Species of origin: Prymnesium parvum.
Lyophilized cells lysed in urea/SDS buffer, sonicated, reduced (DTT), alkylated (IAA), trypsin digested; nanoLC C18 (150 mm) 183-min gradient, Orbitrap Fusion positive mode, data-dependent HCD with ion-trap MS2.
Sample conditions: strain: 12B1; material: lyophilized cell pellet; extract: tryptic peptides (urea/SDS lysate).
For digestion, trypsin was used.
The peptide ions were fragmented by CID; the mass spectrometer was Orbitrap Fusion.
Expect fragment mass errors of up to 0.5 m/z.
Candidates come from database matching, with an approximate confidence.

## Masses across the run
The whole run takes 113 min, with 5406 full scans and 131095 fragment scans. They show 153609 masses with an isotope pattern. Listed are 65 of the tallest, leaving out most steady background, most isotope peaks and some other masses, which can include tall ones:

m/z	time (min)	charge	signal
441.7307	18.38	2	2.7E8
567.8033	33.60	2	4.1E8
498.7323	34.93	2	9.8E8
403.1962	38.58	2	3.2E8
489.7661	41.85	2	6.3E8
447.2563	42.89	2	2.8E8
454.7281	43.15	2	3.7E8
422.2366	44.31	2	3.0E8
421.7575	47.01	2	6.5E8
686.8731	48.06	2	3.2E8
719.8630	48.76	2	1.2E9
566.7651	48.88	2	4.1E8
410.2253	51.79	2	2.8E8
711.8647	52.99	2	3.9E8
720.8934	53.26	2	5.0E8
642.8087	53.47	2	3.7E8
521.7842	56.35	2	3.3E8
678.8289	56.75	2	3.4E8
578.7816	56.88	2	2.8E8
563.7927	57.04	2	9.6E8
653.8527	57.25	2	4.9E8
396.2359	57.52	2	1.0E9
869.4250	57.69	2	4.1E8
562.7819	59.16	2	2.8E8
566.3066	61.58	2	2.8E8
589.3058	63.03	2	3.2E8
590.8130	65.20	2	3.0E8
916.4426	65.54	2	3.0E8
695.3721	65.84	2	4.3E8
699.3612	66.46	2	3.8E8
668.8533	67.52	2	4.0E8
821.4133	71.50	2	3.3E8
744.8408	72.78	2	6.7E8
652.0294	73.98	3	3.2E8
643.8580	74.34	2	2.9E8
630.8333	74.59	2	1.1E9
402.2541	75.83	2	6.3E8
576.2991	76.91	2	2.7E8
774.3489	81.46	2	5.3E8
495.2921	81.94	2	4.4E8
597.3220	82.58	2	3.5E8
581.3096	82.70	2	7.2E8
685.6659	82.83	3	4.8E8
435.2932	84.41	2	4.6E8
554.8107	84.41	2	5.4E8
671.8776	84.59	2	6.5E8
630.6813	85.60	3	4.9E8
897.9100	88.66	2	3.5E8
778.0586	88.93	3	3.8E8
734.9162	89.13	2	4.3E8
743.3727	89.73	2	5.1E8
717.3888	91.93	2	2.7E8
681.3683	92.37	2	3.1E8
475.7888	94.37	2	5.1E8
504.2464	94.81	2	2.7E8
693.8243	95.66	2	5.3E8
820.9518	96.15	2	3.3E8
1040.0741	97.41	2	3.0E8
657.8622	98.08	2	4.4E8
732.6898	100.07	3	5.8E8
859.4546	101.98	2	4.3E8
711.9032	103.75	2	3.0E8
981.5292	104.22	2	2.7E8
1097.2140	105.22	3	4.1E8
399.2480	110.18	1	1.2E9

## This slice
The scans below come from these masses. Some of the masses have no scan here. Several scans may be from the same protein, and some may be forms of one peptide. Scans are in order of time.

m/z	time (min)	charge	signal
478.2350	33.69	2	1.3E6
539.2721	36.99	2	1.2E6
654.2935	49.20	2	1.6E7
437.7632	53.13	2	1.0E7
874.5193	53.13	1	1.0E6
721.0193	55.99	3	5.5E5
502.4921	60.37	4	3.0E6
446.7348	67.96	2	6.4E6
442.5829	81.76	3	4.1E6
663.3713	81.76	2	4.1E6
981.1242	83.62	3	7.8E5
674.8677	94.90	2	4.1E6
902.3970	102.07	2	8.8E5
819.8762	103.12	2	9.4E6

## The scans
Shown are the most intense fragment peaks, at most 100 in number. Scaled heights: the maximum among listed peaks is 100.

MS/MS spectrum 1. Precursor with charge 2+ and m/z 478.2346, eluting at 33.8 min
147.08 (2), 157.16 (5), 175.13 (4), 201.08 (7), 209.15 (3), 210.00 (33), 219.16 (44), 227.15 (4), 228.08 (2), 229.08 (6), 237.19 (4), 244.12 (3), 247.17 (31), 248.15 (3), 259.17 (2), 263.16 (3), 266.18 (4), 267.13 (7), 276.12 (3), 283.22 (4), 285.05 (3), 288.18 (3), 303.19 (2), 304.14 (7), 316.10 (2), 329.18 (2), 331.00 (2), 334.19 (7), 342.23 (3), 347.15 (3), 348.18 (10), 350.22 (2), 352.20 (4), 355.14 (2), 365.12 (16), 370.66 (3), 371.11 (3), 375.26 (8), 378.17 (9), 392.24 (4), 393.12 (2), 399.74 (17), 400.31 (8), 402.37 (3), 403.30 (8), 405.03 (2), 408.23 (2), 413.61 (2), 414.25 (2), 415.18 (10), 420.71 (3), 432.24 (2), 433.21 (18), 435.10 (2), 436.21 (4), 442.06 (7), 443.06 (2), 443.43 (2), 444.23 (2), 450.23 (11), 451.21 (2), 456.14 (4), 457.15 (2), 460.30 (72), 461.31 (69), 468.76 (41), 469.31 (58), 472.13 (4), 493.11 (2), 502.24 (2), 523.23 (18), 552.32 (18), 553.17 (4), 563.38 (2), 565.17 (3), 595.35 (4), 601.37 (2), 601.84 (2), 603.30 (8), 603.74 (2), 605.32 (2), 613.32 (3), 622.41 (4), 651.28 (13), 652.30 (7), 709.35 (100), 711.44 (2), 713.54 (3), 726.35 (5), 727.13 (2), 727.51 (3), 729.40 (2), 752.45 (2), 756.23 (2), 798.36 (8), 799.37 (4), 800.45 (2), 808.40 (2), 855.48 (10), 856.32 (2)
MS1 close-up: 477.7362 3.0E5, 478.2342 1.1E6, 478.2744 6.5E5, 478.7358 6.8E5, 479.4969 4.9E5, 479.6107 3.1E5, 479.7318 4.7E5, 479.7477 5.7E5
Peak identities:
175.13  y1
276.12  y2
436.21  y3
523.23  y4
709.35  y6
808.40  y7
247.17  b2
334.19  b3
433.21  b4
157.16  y1-H2O
229.08  b2-H2O
415.18  b4-H2O
502.24  b5-H2O
219.16  a2
469.31  precursor-H2O(2+)
Matches:
1. FVSVSC[Carbamidomethyl]TR - 99%
Source protein: Glyceraldehyde-3-phosphate dehydrogenase (AB1Y20_003222, A0AB34JCT4)

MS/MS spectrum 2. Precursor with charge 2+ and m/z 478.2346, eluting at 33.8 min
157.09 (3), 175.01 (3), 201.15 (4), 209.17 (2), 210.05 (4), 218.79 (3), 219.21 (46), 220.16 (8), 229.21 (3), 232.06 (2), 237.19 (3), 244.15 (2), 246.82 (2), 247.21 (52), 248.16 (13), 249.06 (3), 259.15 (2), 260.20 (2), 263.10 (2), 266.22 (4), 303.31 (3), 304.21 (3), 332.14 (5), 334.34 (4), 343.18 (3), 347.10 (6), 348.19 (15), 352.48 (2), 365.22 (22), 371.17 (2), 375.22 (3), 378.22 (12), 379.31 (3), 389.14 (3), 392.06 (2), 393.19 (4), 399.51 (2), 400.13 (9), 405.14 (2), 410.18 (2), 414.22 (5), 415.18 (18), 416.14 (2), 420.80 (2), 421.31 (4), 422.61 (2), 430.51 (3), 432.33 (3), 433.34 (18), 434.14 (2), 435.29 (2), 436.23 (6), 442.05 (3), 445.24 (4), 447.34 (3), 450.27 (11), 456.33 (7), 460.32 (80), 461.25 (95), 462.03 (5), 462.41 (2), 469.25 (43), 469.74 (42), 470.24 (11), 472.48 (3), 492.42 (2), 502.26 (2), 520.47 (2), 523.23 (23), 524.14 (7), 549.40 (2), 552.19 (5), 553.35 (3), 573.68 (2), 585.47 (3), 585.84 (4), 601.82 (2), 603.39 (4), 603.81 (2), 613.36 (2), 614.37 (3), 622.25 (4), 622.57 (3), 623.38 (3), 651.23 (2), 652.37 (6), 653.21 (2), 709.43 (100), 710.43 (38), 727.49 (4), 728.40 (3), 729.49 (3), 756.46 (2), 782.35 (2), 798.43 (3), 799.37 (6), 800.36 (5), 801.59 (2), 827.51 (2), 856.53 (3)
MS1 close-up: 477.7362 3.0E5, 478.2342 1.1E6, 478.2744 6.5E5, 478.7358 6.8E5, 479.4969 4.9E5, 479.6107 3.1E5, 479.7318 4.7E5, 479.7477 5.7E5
Same precursor as scan 1 and at about the same time. The peaks in common include that scan's b2, b4, y3, y4 and y6.
Peak identities:
436.23  y3
523.23  y4
709.43  y6
247.21  b2
433.34  b4
259.15  y2-NH3
229.21  b2-H2O
415.18  b4-H2O
219.21  a2
469.25  precursor-H2O(2+)
416.14  b4-H2O 13C
524.14  y4 13C
710.43  y6 13C
Matches:
1. FVSVSC[Carbamidomethyl]TR - 99%
Source protein: Glyceraldehyde-3-phosphate dehydrogenase (AB1Y20_003222, A0AB34JCT4)

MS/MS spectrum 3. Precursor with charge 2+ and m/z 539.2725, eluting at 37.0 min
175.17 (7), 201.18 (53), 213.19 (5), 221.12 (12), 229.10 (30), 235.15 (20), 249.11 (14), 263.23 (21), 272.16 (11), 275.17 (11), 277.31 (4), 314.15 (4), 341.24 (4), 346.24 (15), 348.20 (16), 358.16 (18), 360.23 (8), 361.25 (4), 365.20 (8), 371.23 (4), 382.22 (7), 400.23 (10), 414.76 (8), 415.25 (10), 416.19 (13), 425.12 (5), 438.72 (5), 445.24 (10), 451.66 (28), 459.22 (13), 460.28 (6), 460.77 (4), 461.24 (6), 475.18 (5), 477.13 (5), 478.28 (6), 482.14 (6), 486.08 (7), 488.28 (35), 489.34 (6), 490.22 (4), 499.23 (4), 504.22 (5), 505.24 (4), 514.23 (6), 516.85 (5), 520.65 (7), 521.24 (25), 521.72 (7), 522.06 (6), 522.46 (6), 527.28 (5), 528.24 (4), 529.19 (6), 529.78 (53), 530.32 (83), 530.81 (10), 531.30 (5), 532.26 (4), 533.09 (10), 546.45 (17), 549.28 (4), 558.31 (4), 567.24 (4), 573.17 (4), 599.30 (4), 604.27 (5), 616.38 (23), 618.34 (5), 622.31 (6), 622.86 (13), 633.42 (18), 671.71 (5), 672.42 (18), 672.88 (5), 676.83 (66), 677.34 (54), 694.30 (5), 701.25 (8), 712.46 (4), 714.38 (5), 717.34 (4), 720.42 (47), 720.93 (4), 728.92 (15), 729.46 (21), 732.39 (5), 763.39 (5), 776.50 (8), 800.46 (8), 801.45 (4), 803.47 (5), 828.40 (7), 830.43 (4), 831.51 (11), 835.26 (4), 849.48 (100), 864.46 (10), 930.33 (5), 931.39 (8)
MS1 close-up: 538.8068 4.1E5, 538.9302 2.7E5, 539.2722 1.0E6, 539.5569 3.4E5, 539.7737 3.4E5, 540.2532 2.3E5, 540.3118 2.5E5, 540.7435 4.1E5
Peak identities:
275.17  y2
346.24  y3
459.22  y4
546.45  y5
633.42  y6
720.42  y7
849.48  y8
229.10  b2
358.16  b3
445.24  b4
532.26  b5
732.39  b7
803.47  b8
931.39  b9
616.38  y6-NH3
514.23  b5-H2O
714.38  b7-H2O
201.18  a2
530.32  precursor-H2O(2+)
Matches:
1. DIESSSLAQK - 99%
Source protein: Glyceraldehyde-3-phosphate dehydrogenase (AB1Y20_003222, A0AB34JCT4)

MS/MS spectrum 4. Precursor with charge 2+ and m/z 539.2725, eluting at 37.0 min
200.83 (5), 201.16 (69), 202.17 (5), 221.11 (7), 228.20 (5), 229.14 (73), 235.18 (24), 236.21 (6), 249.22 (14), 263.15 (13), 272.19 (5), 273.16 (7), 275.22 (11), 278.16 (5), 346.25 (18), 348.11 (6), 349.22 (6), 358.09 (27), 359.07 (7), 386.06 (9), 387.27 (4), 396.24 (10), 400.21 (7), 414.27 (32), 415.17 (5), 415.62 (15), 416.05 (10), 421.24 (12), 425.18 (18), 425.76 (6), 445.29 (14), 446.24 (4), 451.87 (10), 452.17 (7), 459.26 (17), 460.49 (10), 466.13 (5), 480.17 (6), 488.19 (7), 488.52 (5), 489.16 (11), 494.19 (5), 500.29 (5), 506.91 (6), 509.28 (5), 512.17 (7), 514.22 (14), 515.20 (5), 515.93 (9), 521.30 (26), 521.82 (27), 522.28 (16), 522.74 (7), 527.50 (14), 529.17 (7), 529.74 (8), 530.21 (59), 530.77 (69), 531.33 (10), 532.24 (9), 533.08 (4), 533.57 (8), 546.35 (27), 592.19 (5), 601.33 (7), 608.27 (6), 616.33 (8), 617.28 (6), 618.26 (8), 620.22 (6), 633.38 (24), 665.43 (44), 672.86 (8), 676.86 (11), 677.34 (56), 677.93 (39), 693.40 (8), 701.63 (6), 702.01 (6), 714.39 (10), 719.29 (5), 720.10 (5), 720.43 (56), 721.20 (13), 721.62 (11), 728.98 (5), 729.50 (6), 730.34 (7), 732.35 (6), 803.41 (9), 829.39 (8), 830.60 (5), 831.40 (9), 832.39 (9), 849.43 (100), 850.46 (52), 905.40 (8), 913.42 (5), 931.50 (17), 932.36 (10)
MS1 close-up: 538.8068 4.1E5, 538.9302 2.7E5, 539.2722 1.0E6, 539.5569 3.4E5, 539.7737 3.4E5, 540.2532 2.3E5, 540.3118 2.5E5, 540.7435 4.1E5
The same precursor as scan 3 and at about the same time. The peaks in common include that scan's b9, y2, y3, y4, y5, y6, y7 and y8.
Peak identities:
275.22  y2
346.25  y3
459.26  y4
546.35  y5
633.38  y6
720.43  y7
849.43  y8
229.14  b2
358.09  b3
445.29  b4
732.35  b7
803.41  b8
931.50  b9
616.33  y6-NH3
831.40  y8-H2O
514.22  b5-H2O
601.33  b6-H2O
714.39  b7-H2O
913.42  b9-H2O
201.16  a2
530.21  precursor-H2O(2+)
359.07  b3 13C
446.24  b4 13C
515.20  b5-H2O 13C
850.46  y8 13C
932.36  b9 13C
Matches:
1. DIESSSLAQK - 99%
Source protein: Glyceraldehyde-3-phosphate dehydrogenase (AB1Y20_003222, A0AB34JCT4)

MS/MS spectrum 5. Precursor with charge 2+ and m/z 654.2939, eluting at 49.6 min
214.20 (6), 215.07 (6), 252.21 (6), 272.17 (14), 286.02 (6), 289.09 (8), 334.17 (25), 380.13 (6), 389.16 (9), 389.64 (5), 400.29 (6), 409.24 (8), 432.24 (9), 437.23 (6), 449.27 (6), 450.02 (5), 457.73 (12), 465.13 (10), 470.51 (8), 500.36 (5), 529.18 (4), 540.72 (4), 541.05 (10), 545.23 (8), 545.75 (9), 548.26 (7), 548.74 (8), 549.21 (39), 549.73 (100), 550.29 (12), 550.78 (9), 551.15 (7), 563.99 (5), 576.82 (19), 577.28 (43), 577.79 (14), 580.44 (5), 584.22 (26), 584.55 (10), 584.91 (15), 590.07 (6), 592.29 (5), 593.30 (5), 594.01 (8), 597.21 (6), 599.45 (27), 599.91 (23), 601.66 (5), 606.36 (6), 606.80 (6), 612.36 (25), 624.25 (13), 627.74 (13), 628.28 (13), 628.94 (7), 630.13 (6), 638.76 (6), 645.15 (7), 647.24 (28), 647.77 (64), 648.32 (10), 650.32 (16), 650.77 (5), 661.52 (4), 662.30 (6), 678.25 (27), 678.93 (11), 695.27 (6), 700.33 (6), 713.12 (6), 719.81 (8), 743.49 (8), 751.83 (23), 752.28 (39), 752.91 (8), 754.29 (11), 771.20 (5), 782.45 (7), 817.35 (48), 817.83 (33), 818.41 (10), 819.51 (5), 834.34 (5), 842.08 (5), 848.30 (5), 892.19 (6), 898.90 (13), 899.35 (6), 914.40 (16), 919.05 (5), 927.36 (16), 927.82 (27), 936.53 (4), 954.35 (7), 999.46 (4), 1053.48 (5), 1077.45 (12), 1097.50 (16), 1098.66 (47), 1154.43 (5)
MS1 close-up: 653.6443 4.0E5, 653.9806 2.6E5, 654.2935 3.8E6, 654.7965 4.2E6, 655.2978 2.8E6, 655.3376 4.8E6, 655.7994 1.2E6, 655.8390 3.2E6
Peak identities: none
Matches: not identified

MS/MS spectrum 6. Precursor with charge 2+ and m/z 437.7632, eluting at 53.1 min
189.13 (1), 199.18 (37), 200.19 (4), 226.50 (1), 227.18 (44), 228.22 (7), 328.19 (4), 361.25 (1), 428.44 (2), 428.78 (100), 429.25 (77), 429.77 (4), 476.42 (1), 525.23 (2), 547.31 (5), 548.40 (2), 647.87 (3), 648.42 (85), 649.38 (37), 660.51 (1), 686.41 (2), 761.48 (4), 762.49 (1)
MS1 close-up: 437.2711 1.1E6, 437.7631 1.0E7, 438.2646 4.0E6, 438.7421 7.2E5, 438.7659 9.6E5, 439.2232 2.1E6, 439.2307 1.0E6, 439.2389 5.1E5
Peak identities:
361.25  y3
547.31  y5
648.42  y6
761.48  y7
227.18  b2
328.19  b3
199.18  a2
428.78  precursor-H2O(2+)
548.40  y5 13C
649.38  y6 13C
762.49  y7 13C
Matches:
1. LLTADLTK - 99%
Source protein: cAMP-dependent protein kinase (AB1Y20_013958, A0AB34IF42)

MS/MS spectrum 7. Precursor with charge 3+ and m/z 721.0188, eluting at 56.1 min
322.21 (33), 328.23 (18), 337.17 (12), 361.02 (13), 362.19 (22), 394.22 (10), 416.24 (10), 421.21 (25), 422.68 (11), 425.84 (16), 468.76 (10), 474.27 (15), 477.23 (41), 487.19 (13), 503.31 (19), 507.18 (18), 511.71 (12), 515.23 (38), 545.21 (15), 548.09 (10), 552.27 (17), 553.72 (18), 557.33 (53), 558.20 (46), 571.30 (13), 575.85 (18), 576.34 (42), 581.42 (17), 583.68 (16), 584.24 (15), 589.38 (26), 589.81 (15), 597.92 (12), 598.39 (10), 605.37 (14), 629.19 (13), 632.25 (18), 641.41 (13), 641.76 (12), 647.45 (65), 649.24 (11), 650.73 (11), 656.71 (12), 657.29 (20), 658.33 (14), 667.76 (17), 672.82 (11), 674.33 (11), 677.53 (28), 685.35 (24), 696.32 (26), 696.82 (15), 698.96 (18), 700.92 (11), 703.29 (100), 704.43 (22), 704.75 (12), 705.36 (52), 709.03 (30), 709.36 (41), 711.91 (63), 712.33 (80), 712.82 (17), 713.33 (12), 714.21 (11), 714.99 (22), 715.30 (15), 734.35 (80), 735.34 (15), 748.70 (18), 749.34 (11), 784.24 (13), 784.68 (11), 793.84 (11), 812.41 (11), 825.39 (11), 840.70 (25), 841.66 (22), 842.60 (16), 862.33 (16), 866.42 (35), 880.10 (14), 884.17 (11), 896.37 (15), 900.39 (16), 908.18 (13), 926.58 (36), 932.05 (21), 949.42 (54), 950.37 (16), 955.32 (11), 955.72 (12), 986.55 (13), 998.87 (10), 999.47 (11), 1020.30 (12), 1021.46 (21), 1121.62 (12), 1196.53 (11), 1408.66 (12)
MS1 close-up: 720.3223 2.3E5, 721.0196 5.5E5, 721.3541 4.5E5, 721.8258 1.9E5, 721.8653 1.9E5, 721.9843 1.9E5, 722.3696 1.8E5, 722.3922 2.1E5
Peak identities:
362.19  y4
477.23  y5
576.34  y6
734.35  y8
862.33  y9
949.42  y10
1121.62  y12
866.42  y18(2+)
932.05  y19(2+)
632.25  b6
571.30  b11(2+)
793.84  b16(2+)
900.39  b18(2+)
705.36  b14-H2O(2+)
647.45  y14(2+) or y7
735.34  y8 13C
950.37  y10 13C
Matches:
1. QGLMTTVHATTASQSAVDGASK - 99%
Source protein: Glyceraldehyde-3-phosphate dehydrogenase (AB1Y20_003222, A0AB34JCT4)

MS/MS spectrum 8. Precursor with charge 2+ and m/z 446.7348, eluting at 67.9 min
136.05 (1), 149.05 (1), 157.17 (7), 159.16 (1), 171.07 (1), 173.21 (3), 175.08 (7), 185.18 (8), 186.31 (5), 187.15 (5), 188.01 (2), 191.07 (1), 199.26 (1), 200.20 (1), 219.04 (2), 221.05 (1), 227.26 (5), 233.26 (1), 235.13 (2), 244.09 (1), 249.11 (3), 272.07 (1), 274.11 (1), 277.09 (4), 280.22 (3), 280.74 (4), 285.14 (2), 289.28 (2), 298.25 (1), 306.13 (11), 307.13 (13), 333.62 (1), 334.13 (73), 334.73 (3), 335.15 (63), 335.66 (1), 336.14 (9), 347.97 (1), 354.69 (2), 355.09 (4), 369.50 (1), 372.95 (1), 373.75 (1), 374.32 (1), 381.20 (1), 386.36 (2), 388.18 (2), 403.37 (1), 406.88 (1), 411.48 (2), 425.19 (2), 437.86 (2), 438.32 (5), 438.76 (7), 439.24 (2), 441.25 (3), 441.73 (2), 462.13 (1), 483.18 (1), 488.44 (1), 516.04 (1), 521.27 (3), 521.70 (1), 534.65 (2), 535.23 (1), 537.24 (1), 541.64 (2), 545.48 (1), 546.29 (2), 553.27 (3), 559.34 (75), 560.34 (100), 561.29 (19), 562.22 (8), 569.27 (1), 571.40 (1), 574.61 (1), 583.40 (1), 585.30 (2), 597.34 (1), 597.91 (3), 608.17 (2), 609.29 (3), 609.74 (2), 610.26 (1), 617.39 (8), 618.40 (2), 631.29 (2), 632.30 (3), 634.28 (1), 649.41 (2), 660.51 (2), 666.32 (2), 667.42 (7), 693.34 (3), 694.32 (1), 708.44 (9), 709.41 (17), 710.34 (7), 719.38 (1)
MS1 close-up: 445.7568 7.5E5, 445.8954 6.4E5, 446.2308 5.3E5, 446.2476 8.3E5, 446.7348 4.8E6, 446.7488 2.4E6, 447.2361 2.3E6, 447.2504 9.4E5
Peak identities: none
Matches: unidentified

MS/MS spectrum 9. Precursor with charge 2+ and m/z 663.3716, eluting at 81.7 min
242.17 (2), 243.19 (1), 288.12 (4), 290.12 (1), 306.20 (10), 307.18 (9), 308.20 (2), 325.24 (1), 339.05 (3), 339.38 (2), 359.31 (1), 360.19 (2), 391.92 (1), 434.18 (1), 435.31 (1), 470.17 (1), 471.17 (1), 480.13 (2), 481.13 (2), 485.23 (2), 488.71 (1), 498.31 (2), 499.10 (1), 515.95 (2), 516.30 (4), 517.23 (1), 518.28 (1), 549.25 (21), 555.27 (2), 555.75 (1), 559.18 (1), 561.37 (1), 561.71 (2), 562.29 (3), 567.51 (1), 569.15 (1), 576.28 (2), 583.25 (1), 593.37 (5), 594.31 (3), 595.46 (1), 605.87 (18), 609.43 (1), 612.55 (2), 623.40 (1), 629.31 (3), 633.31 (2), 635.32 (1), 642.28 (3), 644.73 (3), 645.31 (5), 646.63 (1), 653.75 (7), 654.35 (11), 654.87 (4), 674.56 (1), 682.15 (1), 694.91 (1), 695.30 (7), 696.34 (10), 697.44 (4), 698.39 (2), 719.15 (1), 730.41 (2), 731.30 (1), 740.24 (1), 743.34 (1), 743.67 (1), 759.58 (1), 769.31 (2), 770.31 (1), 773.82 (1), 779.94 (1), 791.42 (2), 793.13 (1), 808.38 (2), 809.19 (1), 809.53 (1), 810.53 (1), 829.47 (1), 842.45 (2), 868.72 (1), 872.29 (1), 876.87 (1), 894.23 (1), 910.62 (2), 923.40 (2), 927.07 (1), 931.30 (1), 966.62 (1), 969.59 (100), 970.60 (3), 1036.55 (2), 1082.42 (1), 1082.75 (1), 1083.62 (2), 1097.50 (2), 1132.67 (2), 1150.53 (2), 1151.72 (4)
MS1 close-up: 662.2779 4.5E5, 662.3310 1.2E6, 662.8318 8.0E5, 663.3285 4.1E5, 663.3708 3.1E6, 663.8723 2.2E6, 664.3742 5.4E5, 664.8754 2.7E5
Peak identities:
516.30  y4
629.31  y5
969.59  y8
485.23  y8(2+)
549.25  y9(2+)
605.87  y10(2+)
923.40  b8
1151.72  b10
306.20  y5-H2O(2+)
339.05  b3-H2O
654.35  precursor-H2O(2+)
517.23  y4 13C
970.60  y8 13C
Matches:
1. DLKPENLLLDR - 99%
Source protein: cAMP-dependent protein kinase (AB1Y20_013958, A0AB34IF42)

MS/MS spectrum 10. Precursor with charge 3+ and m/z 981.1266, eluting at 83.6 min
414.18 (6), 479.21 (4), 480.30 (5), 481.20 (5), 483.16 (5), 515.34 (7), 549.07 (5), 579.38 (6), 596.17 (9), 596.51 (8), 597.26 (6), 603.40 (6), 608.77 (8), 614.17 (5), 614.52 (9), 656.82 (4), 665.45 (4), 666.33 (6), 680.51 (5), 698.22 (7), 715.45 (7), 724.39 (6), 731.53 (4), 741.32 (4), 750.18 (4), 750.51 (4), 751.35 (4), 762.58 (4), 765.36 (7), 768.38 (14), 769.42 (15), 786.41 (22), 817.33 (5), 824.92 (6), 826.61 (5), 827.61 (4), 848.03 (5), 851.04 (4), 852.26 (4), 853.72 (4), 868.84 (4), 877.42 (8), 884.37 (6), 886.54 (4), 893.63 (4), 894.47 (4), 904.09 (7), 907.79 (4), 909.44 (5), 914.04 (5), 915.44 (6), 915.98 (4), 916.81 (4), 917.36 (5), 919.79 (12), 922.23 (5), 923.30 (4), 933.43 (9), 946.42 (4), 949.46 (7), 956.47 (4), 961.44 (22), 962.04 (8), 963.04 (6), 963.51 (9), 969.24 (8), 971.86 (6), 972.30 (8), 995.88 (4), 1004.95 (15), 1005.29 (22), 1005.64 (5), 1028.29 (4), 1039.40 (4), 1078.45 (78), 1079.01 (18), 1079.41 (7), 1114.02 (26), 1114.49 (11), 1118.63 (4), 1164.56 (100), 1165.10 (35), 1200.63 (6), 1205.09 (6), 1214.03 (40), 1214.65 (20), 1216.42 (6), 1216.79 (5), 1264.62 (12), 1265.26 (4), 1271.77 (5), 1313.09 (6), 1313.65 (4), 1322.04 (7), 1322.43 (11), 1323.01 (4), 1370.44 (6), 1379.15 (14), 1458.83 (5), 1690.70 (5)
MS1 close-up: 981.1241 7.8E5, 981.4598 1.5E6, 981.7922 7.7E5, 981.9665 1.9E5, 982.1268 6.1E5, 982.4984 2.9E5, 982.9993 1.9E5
Peak identities:
603.40  y5
731.53  y6
824.92  y15(2+)
904.09  y17(2+)
1005.29  y19(2+)
1078.45  y20(2+)
1114.02  y21(2+)
1164.56  y22(2+)
1214.03  y23(2+)
1264.62  y24(2+)
1322.43  y25(2+)
1379.15  y26(2+)
919.79  y26(3+)
414.18  b4
515.34  b5
614.52  b6
715.45  b7
786.41  b8
933.43  b9
596.17  b6-H2O
768.38  b8-H2O
769.42  b8-NH3
915.44  b9-H2O
961.44  y8 or y18(2+)
Matches:
1. ALNDTVTAFSDASSTEDGPTTEKPSMIR - 99%
Source protein: Glyceraldehyde-3-phosphate dehydrogenase (AB1Y20_003222, A0AB34JCT4)

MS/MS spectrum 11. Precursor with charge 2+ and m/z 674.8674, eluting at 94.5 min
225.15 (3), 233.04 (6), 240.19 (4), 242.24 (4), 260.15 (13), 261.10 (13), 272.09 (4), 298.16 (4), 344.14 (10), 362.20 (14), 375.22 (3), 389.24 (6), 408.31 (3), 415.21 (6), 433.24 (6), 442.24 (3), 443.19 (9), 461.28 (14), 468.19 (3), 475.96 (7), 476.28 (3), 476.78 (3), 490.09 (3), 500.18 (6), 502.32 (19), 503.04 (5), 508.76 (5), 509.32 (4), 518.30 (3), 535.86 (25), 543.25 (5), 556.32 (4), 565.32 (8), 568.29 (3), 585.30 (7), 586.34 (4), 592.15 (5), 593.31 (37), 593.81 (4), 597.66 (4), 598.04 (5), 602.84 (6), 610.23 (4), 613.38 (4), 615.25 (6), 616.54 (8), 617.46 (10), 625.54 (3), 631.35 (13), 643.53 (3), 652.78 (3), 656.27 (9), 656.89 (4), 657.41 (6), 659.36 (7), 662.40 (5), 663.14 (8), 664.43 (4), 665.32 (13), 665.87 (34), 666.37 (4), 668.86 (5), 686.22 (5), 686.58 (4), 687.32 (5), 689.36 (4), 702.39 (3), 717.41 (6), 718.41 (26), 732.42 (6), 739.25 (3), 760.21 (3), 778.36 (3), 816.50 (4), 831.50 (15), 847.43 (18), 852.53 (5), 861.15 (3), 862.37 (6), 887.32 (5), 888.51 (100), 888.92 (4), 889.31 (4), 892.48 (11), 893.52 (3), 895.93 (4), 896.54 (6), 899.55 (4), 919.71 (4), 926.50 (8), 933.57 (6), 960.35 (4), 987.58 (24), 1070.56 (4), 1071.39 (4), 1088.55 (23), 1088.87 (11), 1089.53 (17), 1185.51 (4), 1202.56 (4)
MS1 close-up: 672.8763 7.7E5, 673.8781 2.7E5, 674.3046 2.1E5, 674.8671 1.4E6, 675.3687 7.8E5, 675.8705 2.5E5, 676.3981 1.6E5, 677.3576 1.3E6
Peak identities:
260.15  y2
389.24  y3
502.32  y4
617.46  y5
718.41  y6
831.50  y7
888.51  y8
987.58  y9
1088.55  y10
593.31  y11(2+)
261.10  b2
362.20  b3
461.28  b4
518.30  b5
631.35  b6
732.42  b7
847.43  b8
1202.56  b11
242.24  y2-H2O
535.86  y10-H2O(2+)
344.14  b3-H2O
443.19  b4-H2O
500.18  b5-H2O
613.38  b6-H2O
433.24  a4
665.87  precursor-H2O(2+)
Matches:
1. YPTVGLTDLELK - 99%
Source protein: cAMP-dependent protein kinase (AB1Y20_013958, A0AB34IF42)

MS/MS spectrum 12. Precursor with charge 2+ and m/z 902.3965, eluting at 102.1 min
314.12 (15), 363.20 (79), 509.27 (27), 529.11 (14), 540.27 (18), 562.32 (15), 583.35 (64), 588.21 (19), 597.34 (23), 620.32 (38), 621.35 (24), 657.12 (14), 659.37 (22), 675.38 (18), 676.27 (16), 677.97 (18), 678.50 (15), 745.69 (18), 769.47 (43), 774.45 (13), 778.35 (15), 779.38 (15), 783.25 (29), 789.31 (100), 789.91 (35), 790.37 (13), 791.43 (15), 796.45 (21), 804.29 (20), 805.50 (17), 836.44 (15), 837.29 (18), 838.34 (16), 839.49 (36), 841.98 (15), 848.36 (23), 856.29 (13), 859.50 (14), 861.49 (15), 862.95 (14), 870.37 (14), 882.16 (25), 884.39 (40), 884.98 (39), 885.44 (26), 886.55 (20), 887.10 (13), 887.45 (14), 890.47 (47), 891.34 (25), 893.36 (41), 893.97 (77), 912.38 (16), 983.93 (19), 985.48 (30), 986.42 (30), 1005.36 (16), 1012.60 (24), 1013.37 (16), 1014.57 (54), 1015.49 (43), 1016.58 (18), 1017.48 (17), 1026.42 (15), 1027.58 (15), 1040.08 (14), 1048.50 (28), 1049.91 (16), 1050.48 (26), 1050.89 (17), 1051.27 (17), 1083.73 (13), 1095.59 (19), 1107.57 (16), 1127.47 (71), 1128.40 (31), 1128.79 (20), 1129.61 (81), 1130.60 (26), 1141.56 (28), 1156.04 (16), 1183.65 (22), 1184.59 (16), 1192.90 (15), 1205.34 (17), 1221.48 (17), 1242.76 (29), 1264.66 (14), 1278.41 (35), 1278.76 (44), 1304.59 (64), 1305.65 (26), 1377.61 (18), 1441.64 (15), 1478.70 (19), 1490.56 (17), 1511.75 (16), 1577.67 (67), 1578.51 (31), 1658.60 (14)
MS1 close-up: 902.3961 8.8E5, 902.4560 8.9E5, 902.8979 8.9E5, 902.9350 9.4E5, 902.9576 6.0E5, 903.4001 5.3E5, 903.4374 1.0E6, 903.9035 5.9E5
Peak identities:
540.27  y4
597.34  y5
783.25  y6
912.38  y7
1026.42  y8
1141.56  y9
1304.59  y10
1490.56  y11
1577.67  y12
789.31  y12(2+)
314.12  b3
778.35  b6
1264.66  b10
893.36  precursor-H2O(2+)
1305.65  y10 13C
1578.51  y12 13C
Matches:
1. LISWYDNEWGYSN[Deamidated]R - 95%
Source protein: Glyceraldehyde-3-phosphate dehydrogenase (AB1Y20_003222, A0AB34JCT4)

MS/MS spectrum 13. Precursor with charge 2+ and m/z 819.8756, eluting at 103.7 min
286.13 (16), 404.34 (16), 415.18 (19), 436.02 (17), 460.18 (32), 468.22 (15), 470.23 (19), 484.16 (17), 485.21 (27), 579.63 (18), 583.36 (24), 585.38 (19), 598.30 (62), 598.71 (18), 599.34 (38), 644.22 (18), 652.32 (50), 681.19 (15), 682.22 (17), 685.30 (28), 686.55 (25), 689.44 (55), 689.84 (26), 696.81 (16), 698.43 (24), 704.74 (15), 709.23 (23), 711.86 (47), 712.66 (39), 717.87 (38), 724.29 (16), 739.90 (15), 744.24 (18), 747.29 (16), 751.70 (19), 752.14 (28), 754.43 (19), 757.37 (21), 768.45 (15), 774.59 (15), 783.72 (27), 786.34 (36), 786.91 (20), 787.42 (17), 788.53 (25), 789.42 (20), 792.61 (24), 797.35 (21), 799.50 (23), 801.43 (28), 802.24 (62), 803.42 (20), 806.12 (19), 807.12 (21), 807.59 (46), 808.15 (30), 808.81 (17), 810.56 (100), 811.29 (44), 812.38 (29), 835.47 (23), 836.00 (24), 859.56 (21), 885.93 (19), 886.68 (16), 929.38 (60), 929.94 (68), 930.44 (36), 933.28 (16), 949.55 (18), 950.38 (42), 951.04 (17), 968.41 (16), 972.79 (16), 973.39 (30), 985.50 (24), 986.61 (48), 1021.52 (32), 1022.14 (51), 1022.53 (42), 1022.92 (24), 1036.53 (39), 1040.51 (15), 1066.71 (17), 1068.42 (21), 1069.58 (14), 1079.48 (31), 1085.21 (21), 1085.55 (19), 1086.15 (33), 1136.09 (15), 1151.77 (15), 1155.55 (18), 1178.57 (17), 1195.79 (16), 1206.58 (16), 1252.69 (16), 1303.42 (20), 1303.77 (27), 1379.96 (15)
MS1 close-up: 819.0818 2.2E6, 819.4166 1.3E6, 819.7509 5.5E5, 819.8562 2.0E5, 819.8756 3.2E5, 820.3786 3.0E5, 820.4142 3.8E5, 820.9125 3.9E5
Peak identities: none
Matches: not identified

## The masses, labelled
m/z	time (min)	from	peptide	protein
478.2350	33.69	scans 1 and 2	FVSVSC[Carbamidomethyl]TR	Glyceraldehyde-3-phosphate dehydrogenase (A0AB34JCT4)
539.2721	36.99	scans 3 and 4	DIESSSLAQK	Glyceraldehyde-3-phosphate dehydrogenase (A0AB34JCT4)
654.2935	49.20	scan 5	unlabelled	-
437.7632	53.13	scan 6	LLTADLTK	cAMP-dependent protein kinase (A0AB34IF42)
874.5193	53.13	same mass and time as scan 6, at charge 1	LLTADLTK	cAMP-dependent protein kinase (A0AB34IF42)
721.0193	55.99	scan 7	QGLMTTVHATTASQSAVDGASK	Glyceraldehyde-3-phosphate dehydrogenase (A0AB34JCT4)
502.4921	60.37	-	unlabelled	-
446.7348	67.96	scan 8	unlabelled	-
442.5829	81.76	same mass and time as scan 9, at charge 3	DLKPENLLLDR	cAMP-dependent protein kinase (A0AB34IF42)
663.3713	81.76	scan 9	DLKPENLLLDR	cAMP-dependent protein kinase (A0AB34IF42)
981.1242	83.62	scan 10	ALNDTVTAFSDASSTEDGPTTEKPSMIR	Glyceraldehyde-3-phosphate dehydrogenase (A0AB34JCT4)
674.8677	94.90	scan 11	YPTVGLTDLELK	cAMP-dependent protein kinase (A0AB34IF42)
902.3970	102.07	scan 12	LISWYDNEWGYSN[Deamidated]R	Glyceraldehyde-3-phosphate dehydrogenase (A0AB34JCT4)
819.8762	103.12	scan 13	unlabelled	-

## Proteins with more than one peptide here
- Scans 1, 2, 3, 4, 7, 10 and 12: 5 peptides of Glyceraldehyde-3-phosphate dehydrogenase (AB1Y20_003222, A0AB34JCT4). These scans cover residues 69-96, 177-184, 277-298, 415-428 and 440-449 of its 467 residues.
- Scans 6, 9 and 11: 3 peptides of cAMP-dependent protein kinase (AB1Y20_013958, A0AB34IF42). These scans cover residues 6-17, 137-147 and 243-250 of its 323 residues.